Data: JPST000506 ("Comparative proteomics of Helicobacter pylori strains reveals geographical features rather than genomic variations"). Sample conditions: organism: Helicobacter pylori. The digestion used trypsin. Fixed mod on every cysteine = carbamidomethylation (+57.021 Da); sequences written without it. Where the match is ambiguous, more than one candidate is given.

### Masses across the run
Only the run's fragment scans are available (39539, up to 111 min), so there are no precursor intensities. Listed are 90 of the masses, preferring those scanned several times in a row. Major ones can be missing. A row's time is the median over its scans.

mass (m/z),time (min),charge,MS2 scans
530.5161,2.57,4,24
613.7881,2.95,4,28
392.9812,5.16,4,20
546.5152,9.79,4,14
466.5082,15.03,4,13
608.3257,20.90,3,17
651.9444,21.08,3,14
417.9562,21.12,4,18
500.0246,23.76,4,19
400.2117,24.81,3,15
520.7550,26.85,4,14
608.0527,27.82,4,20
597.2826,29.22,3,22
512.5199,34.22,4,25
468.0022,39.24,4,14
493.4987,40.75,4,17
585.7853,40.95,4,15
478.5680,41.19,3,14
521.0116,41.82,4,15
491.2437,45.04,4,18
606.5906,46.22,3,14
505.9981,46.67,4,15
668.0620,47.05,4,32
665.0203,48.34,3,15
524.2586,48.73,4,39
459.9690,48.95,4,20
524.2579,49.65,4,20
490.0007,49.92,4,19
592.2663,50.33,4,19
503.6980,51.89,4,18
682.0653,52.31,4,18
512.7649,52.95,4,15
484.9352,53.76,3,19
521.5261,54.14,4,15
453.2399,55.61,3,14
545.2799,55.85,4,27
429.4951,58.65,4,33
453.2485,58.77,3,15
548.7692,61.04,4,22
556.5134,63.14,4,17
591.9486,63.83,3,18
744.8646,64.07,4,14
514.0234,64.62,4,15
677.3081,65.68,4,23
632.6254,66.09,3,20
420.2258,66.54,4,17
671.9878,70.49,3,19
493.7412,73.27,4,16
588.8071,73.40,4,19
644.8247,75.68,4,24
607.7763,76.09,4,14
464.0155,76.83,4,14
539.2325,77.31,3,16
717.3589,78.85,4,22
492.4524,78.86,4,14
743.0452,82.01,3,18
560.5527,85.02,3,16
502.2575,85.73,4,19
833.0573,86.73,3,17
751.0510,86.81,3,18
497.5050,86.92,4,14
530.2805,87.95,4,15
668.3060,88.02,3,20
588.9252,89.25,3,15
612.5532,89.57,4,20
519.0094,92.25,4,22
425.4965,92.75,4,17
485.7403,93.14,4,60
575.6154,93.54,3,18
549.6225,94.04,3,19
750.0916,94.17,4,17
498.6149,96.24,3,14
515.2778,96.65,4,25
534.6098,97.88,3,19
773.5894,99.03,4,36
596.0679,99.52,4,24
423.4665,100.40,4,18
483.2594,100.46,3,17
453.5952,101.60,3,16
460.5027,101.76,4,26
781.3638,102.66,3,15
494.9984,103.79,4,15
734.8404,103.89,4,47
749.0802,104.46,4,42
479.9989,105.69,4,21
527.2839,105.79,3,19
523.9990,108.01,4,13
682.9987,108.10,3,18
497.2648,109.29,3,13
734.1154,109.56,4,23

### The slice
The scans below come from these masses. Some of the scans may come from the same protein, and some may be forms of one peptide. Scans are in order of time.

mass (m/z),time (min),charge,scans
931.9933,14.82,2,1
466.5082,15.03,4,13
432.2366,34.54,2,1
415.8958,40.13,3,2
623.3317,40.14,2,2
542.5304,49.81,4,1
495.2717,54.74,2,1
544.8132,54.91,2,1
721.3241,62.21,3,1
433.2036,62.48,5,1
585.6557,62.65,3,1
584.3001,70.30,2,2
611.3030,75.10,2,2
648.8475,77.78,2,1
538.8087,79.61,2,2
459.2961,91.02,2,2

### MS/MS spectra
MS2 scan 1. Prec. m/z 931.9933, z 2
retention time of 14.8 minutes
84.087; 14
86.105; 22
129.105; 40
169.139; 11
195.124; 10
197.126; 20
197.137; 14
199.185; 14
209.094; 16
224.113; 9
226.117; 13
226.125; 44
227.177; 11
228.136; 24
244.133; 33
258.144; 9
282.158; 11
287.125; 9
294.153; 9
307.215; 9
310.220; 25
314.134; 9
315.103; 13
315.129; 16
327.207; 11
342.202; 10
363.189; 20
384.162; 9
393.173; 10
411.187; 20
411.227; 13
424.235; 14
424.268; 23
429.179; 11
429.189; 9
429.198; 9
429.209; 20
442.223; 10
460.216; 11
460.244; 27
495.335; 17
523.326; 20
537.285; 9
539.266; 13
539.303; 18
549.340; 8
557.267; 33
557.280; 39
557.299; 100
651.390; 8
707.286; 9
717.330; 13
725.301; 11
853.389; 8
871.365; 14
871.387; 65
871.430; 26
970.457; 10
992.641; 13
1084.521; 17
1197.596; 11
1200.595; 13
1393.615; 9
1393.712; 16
Assigned peaks:
y3 363.189
y4 460.244
y5 557.299
y6 717.330
y8 871.387
y9 970.457
y10 1084.521
y11 1197.596
y13 1393.712
b2 227.177
b3 342.202
b9 992.641
y1-H2O 129.105
y2-H2O 258.144
y4-H2O 442.223
y5-H2O 539.303
y8-H2O 853.389
b5-H2O 549.340
a2 199.185
internal PSE 314.134
internal VIN 327.207
internal PPSE 411.187
internal PVINV 523.326
ID: IIDKPVINVPGCPPSEK 99%

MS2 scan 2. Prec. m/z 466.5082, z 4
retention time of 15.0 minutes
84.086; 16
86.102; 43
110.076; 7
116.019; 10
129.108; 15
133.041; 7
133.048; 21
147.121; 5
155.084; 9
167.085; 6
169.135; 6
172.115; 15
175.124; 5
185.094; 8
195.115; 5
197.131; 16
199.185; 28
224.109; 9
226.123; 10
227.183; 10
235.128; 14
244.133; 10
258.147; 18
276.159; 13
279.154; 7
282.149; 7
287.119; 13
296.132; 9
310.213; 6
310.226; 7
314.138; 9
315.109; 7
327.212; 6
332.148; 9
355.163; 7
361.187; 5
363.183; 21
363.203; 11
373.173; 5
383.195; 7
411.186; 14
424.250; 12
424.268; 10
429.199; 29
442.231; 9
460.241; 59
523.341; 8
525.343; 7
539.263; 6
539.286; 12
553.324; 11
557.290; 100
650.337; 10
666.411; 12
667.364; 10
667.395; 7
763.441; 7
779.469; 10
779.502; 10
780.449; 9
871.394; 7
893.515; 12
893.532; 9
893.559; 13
The same neutral mass as scan 1, at another charge and at about the same time. Recurring here: that scan's b2, y3, y4, y5 and y8.
Assigned peaks:
y2 276.159
y3 363.183
y4 460.241
y5 557.290
y5^2 279.154
y8 871.394
b2 227.183
b6 666.411
b7 779.502
b8 893.559
y2-H2O 258.147
y4-H2O 442.231
y5-H2O 539.286
a2 199.185
internal PPS 282.149
internal PVI 310.213
internal PSE 314.138
internal PGC 315.109
internal PPSE 411.186
internal PVIN 424.250
immonium C(cam) 133.041
ID: IIDKPVINVPGCPPSEK 99%

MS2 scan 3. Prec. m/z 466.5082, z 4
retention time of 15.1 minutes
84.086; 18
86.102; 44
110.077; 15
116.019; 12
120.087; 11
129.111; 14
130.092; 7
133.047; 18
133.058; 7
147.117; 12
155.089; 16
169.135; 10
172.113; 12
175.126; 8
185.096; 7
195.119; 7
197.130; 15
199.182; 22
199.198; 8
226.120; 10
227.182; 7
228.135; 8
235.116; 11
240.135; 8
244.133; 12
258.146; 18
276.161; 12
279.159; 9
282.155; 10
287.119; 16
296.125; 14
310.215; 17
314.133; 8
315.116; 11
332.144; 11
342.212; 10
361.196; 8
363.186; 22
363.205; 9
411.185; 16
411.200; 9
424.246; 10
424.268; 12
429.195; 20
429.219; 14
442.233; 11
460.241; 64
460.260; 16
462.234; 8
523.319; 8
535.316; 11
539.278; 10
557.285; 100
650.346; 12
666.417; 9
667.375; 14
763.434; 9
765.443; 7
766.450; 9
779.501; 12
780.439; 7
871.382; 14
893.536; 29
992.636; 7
Same precursor as scan 2 and at about the same time. The peaks in common include that scan's b6, b7, y2, y3, y4, y5, y5^2 and y8.
Assigned peaks:
y1 147.117
y2 276.161
y3 363.186
y4 460.241
y5 557.285
y5^2 279.159
y8 871.382
b2 227.182
b3 342.212
b6 666.417
b7 779.501
b8 893.536
b9 992.636
y2-H2O 258.146
y4-H2O 442.233
y5-H2O 539.278
a2 199.182
parent-NH3^4 462.234
internal PV-CO 169.135
internal PS 185.096
internal PV 197.130
internal IN 228.135
internal DK 244.133
internal PSE-H2O 296.125
internal PVI 310.215
internal PSE 314.133
internal PGC 315.116
internal PPSE 411.185
internal PVINV 523.319
immonium C(cam) 133.047
ID: IIDKPVINVPGCPPSEK 99%

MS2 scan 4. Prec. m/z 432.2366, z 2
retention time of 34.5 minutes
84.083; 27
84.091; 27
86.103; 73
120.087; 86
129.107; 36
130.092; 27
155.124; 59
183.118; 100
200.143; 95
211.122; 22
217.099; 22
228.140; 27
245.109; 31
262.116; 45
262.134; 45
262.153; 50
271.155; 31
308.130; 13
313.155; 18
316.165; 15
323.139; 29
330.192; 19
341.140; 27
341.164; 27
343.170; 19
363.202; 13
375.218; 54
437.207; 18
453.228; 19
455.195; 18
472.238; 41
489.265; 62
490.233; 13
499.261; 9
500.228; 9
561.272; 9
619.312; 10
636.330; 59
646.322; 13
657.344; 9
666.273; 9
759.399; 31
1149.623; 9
Assigned peaks:
y2 262.134
y4 489.265
y5 636.330
b2 228.140
b3 375.218
y2-NH3 245.109
y4-NH3 472.238
y5-NH3 619.312
a2 200.143
internal FNLD 490.233
immonium K-NH3 84.083
ID: NLFNLDK 98%

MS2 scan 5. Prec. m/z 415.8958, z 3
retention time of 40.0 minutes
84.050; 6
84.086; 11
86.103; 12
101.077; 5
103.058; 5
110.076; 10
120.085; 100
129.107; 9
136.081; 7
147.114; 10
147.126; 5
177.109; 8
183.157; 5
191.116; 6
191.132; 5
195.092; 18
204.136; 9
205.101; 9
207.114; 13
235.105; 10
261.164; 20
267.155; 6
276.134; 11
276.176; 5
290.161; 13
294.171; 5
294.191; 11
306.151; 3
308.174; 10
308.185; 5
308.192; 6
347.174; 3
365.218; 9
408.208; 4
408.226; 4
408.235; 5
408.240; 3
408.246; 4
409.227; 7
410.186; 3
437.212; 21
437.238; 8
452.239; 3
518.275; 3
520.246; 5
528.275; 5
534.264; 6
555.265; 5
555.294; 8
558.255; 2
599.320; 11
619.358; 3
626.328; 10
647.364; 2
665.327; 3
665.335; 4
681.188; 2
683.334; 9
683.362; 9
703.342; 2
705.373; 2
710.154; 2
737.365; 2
Assigned peaks:
y1 147.114
y2 294.191
y3 365.218
y4 528.275
y5 599.320
b2 195.092
b3 308.174
b4 437.212
b5 534.264
b6 647.364
y2-H2O 276.176
b3-H2O 290.161
a4 409.227
a6 619.358
internal AYA 306.151
ID: HGIEPIAYAFK 99%
Likely interfering peptide: FGAFFGGK, 2+, precursor 415.72. Ions: y2 204.136, b2 205.101, b3 276.134, y4 408.226, y5 555.294, y6 626.328, y7 683.362

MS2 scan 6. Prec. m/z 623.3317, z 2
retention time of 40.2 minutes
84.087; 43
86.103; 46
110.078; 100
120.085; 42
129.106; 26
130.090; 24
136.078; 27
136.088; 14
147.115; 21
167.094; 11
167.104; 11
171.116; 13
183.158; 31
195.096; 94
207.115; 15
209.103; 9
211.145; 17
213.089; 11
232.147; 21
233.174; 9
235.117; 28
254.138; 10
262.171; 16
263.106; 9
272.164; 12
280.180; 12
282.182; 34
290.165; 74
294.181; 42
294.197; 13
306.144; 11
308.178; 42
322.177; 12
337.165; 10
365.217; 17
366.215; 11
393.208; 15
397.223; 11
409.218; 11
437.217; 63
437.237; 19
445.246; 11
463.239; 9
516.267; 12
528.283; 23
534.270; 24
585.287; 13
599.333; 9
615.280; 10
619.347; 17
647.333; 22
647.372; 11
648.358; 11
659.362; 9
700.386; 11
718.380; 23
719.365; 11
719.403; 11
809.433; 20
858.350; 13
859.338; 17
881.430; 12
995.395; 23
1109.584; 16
The same neutral mass as scan 5, at another charge and at about the same time. Recurring here: scan 5's b3, b4, b5, y1, y3, y4 and y5.
Assigned peaks:
y1 147.115
y2 294.181
y3 365.217
y4 528.283
y5 599.333
y7 809.433
b3 308.178
b4 437.217
b5 534.270
b6 647.333
b7 718.380
b8 881.430
y1-NH3 130.090
b3-H2O 290.165
b5-H2O 516.267
b7-H2O 700.386
a2 167.094
a3 280.180
a4 409.218
a6 619.347
internal PIA 282.182
internal AYA 306.144
internal PIAY 445.246
immonium Y 136.078
ID: HGIEPIAYAFK 99%

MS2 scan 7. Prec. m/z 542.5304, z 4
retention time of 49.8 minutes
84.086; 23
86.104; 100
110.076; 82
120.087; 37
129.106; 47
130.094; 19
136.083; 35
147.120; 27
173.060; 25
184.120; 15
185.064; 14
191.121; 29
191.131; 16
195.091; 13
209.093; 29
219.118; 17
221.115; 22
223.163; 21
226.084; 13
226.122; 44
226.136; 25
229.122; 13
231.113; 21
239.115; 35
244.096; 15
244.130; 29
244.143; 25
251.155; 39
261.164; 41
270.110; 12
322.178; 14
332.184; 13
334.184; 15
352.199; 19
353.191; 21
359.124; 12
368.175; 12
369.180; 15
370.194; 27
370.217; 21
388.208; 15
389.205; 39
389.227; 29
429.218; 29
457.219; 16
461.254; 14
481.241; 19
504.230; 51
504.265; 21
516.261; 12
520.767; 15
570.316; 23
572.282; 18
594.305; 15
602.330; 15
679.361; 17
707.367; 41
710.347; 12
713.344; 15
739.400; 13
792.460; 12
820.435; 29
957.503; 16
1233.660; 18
Assigned peaks:
y2 261.164
y3 332.184
y4 389.205
y5 504.230
b2 219.118
b4 457.219
b4^2 229.122
b5 570.316
b6 707.367
b7 820.435
b8 957.503
b10^2 594.305
y2-NH3 244.130
b9-H2O^2 520.767
b12-H2O^2 710.347
a2 191.121
a6 679.361
a7 792.460
internal DGA 244.096
internal THL-H2O 334.184
internal THL 352.199
internal HLH 388.208
internal LHTE 481.241
ID: AFTHLHLHTEYSLLDGANK 99%

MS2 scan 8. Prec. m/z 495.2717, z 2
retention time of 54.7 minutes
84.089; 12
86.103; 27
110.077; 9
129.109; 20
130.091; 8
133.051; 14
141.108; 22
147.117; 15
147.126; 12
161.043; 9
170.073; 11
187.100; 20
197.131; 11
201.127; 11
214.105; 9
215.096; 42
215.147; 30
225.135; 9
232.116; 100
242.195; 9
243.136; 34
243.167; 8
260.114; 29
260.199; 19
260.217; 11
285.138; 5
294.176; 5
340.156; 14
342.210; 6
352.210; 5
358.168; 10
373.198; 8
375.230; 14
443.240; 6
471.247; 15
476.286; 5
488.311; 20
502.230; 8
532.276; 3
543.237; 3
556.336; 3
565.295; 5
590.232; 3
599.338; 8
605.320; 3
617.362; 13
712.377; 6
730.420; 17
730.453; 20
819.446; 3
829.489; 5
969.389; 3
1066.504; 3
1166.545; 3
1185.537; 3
Assigned peaks:
y1 147.117
y2 260.199
y3 375.230
y4 488.311
y5 617.362
y6 730.420
y7 829.489
b2 260.114
b3 373.198
b4 502.230
y1-NH3 130.091
y2-NH3 243.167
y5-H2O 599.338
a2 232.116
internal EID-H2O 340.156
internal VLE 342.210
internal EID 358.168
internal LEID 471.247
ID: CVLEIDLK 99%

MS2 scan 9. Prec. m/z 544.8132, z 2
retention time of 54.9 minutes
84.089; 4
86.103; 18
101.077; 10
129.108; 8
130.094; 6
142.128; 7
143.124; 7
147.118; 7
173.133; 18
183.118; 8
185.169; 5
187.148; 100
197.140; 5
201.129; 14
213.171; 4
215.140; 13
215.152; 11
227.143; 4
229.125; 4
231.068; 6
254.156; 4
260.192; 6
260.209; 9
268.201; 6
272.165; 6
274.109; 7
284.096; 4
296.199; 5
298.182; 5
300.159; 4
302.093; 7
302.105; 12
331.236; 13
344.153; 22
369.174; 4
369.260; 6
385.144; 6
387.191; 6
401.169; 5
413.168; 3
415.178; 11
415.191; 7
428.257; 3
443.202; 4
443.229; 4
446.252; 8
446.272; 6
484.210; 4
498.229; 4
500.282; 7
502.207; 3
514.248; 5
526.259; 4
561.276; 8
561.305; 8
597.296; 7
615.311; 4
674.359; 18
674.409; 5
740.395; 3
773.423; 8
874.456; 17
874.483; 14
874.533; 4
Assigned peaks:
y2 260.192
y3 331.236
y4 446.252
y5 561.276
y6 674.359
y7 773.423
y8 874.483
b2 215.140
internal DDA 302.093
internal IDDA 415.178
internal VIDD 443.202
ID: TLTVIDDALK 99%

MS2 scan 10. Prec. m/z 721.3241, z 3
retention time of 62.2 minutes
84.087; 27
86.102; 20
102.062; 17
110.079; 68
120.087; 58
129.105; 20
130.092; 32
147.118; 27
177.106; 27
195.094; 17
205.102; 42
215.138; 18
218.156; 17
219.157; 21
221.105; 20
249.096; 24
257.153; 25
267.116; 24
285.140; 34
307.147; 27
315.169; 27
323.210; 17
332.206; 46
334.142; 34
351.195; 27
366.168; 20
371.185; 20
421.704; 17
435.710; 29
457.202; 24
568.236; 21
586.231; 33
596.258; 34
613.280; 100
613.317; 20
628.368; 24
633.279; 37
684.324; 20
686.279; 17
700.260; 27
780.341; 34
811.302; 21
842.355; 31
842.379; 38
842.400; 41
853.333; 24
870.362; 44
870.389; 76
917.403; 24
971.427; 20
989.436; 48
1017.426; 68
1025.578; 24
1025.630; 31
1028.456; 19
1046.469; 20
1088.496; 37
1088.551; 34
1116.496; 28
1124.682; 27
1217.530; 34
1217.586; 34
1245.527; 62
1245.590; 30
Assigned peaks:
y1 147.118
y2 218.156
y3 332.206
y6 633.279
y7 780.341
y8 917.403
y9 1046.469
b3 351.195
b5 613.280
b5^2 307.147
b6 684.324
b7^2 371.185
b8 870.389
b8^2 435.710
b9 1017.426
b10 1116.496
b11 1245.590
y1-H2O 129.105
y1-NH3 130.092
y3-NH3 315.169
y9-H2O 1028.456
b5-NH3 596.258
b6-NH3^2 334.142
b8-NH3 853.333
b15-H2O^2 842.379
a8 842.400
a11 1217.586
internal FG-CO 177.106
internal FG 205.102
internal HF 285.140
ID: RGHFDAGEFVEHFGDENAK 99%

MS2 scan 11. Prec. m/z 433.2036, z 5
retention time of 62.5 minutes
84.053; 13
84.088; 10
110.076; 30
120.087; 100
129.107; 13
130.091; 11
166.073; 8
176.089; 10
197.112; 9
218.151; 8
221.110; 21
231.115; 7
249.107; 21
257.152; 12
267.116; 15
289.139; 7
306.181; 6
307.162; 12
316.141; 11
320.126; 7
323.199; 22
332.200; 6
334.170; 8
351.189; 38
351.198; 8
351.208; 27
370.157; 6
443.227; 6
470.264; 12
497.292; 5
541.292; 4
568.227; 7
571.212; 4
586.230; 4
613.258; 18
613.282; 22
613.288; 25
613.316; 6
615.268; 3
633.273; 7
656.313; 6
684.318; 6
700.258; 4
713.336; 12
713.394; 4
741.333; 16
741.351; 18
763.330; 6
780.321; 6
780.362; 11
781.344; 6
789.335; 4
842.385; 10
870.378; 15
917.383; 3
Same neutral mass as scan 10, in a different charge state and at about the same time. The peaks in common include that scan's b3, b5, b6, b8, y2, y3, y6 and y8.
Assigned peaks:
y2 218.151
y3 332.200
y4^2 231.115
y6 633.273
y7 780.362
y8 917.383
b3 351.189
b5 613.282
b6 684.318
b7 741.351
b8 870.378
y1-NH3 130.091
y4-H2O 443.227
y6-H2O 615.268
y7-NH3 763.330
b3-NH3 334.170
b15-H2O^2 842.385
a3 323.199
a7 713.336
internal FGD 320.126
ID: RGHFDAGEFVEHFGDENAK 99%

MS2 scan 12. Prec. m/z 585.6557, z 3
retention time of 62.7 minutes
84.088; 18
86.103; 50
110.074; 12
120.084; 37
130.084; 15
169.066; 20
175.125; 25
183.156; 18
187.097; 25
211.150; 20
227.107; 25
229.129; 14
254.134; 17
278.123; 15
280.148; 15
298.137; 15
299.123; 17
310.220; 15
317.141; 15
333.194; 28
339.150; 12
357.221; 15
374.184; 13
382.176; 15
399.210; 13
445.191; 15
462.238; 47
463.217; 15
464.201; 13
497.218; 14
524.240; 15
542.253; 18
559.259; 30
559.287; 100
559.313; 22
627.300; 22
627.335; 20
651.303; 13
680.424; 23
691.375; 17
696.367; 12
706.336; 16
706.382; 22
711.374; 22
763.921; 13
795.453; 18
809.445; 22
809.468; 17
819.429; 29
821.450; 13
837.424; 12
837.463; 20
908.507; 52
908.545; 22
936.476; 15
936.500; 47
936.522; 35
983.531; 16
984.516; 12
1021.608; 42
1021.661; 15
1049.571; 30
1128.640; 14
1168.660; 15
Assigned peaks:
y1 175.125
y3 333.194
y4 462.238
y5 559.287
y5^2 280.148
y6 706.336
y7 819.429
y10 1128.640
y13^2 763.921
y14^2 821.450
b2 229.129
b5 627.335
b7 837.463
b8 936.522
b9 1049.571
y4-NH3 445.191
y5-NH3 542.253
y12-NH3^2 691.375
b6-H2O 706.382
a7 809.468
a8 908.545
a9 1021.608
internal PLV 310.220
internal QNR 399.210
immonium F 120.084
ID: LDQNRPLVIFPEGTR 99%

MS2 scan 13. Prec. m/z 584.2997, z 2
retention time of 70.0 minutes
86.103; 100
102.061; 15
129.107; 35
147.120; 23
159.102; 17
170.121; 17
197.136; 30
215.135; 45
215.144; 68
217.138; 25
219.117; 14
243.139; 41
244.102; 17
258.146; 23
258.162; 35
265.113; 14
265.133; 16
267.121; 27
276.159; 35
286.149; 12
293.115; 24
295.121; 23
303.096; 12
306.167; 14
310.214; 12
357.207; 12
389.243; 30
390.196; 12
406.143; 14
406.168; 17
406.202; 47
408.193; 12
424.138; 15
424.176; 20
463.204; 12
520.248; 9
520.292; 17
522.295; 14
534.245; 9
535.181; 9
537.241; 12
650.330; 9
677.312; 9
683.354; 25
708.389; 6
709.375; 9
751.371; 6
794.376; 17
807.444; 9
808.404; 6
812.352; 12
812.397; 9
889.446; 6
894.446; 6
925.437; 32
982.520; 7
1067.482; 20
Assigned peaks:
y1 147.120
y2 276.159
y3 389.243
y4 520.292
y5 683.354
y6 812.397
b2 243.139
y1-H2O 129.107
y2-H2O 258.146
y6-H2O 794.376
a2 215.135
internal IEY 406.202
internal IEYM 537.241
ID: EIIEYMIEK 99%

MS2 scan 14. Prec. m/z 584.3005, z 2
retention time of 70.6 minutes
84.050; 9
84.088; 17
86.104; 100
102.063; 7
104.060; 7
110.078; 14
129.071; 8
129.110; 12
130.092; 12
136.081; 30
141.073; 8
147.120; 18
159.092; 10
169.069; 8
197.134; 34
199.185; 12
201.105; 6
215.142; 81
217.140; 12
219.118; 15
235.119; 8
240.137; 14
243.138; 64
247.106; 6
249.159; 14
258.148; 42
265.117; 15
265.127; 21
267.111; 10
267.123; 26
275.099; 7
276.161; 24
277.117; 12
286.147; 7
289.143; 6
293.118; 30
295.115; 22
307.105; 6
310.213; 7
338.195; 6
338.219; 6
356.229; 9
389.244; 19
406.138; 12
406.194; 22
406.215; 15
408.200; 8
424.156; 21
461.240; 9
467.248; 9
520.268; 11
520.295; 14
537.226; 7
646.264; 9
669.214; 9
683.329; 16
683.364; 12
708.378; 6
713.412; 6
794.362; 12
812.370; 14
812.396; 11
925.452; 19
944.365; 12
Same precursor as scan 13. Shared peaks include that scan's b2, y1, y2, y3 and y6.
Assigned peaks:
y1 147.120
y2 276.161
y3 389.244
y4 520.268
y5 683.329
y6 812.396
y7 925.452
b2 243.138
b3 356.229
y1-NH3 130.092
y2-H2O 258.148
y6-H2O 794.362
b3-H2O 338.219
b4-H2O 467.248
a2 215.142
internal YMI 408.200
internal EYM 424.156
ID: EIIEYMIEK 99%

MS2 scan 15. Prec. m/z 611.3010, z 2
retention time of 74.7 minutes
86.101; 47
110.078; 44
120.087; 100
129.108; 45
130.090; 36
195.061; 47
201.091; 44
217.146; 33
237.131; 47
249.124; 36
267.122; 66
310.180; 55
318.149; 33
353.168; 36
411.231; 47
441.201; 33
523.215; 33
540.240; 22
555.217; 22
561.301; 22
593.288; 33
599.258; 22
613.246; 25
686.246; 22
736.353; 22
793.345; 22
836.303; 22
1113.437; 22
Assigned peaks: -
ID: unassigned

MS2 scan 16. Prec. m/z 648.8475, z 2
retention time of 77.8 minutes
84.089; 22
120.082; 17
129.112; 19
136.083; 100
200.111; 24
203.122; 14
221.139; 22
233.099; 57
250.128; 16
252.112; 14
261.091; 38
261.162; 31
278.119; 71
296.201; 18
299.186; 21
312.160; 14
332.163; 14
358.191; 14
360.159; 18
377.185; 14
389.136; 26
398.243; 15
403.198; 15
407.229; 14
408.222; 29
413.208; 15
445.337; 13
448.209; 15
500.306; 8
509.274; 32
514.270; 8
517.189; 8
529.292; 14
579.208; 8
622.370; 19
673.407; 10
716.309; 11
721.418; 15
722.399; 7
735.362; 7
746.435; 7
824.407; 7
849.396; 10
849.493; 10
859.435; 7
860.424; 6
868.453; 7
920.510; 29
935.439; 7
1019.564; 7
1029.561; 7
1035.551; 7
Assigned peaks:
y2 261.162
y3 408.222
y4 509.274
y5 622.370
y6 721.418
y7 849.493
y8 920.510
y9 1019.564
b2 278.119
b3 377.185
b4 448.209
b2-NH3 261.091
b3-NH3 360.159
a2 250.128
internal VAQV 398.243
immonium F 120.082
ID: YNVAQVITFNK 99%

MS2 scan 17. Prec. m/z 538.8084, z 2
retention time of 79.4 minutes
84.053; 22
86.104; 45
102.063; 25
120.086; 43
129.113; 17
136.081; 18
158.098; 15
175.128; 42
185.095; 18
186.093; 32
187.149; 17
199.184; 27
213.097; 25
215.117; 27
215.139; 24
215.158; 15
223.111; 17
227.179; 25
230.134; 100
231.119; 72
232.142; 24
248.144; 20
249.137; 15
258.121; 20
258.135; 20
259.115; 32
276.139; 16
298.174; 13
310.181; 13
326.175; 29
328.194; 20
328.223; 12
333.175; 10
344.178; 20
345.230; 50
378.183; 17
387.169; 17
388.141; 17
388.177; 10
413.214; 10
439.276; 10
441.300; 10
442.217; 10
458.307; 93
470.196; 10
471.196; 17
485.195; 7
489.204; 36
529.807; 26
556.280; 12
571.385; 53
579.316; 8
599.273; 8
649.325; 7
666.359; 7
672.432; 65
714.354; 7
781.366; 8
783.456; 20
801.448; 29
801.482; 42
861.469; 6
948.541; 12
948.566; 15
Assigned peaks:
y2 232.142
y3 345.230
y4 458.307
y5 571.385
y6 672.432
y7 801.482
y8 948.541
b2 276.139
y1-NH3 158.098
y2-NH3 215.117
y3-NH3 328.194
y4-NH3 441.300
y6-NH3^2 328.223
y7-H2O 783.456
b2-H2O 258.121
b2-NH3 259.115
b3-H2O 387.169
b3-NH3 388.141
b4-NH3 489.204
b6-H2O 714.354
a2 248.144
parent-H2O^2 529.807
internal LI-CO 199.184
internal TL 215.139
internal LI 227.179
internal ETL-H2O 326.175
internal ETL 344.178
immonium R 129.113
b3-H2O 13C 388.177
ID: QFETLILGR 99%

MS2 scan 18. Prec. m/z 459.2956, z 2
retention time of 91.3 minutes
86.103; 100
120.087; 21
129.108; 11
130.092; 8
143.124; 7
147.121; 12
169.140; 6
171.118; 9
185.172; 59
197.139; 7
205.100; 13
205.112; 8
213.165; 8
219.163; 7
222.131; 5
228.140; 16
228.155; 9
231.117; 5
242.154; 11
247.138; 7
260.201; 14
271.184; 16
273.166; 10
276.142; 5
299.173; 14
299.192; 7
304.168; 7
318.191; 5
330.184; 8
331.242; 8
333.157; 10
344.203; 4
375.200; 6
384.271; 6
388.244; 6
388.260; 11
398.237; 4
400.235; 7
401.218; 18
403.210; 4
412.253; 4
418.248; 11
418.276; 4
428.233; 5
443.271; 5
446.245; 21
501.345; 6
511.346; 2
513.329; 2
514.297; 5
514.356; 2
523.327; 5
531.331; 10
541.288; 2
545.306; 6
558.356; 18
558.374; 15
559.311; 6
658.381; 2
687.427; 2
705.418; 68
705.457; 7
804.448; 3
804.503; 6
Assigned peaks:
y2 260.201
y3 331.242
y4 388.260
y5 501.345
y6 558.356
y7 705.418
y8 804.503
b2 213.165
b7 658.381
y1-NH3 130.092
y6-NH3^2 271.184
a2 185.172
internal GLG 228.140
internal LGA 242.154
internal GLGA 299.173
internal VFG 304.168
ID: IVFGLGAIK 99%

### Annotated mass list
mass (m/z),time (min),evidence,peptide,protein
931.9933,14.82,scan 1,IIDKPVINVPGCPPSEK,Hydrogenase 1 small subunit (A0A7K1P224)
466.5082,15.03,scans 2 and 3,IIDKPVINVPGCPPSEK,Hydrogenase 1 small subunit (A0A7K1P224)
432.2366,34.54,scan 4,NLFNLDK,hemA
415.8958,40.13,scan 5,HGIEPIAYAFK,a variant or close relative of dnaE
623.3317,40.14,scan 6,HGIEPIAYAFK,a variant or close relative of dnaE
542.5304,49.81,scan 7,AFTHLHLHTEYSLLDGANK,dnaE
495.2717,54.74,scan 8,CVLEIDLK,dnaE
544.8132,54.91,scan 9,TLTVIDDALK,dnaE
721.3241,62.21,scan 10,RGHFDAGEFVEHFGDENAK,Hydrogenase 1 small subunit (A0A7K1P224)
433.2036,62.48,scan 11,RGHFDAGEFVEHFGDENAK,Hydrogenase 1 small subunit (A0A7K1P224)
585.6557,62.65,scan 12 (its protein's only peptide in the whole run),LDQNRPLVIFPEGTR,1-acyl-sn-glycerol-3-phosphate acyltransferase (A0A0K9MWE7) (rests on one peptide)
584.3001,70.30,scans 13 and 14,EIIEYMIEK,dnaE
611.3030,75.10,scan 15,unlabelled,-
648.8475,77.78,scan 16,YNVAQVITFNK,dnaE
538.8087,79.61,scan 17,QFETLILGR,hemA
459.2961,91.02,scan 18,IVFGLGAIK,a variant or close relative of dnaE

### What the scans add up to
- Scans 1, 2, 3, 10 and 11: 2 peptides of Hydrogenase 1 small subunit (F7218_07485, A0A7K1P224). These scans cover residues 207-223 and 262-280 of its 384 residues.
- Scans 4 and 17: 2 peptides of Glutamyl-tRNA reductase (hemA, A0A7K1NYX9). These scans cover residues 219-227 and 424-430 of its 449 residues.
- Scans 5, 6, 7, 8, 9, 13, 14, 16 and 18: 7 peptides of DNA polymerase III subunit alpha (dnaE, Q9ZJF9) or of its close relatives.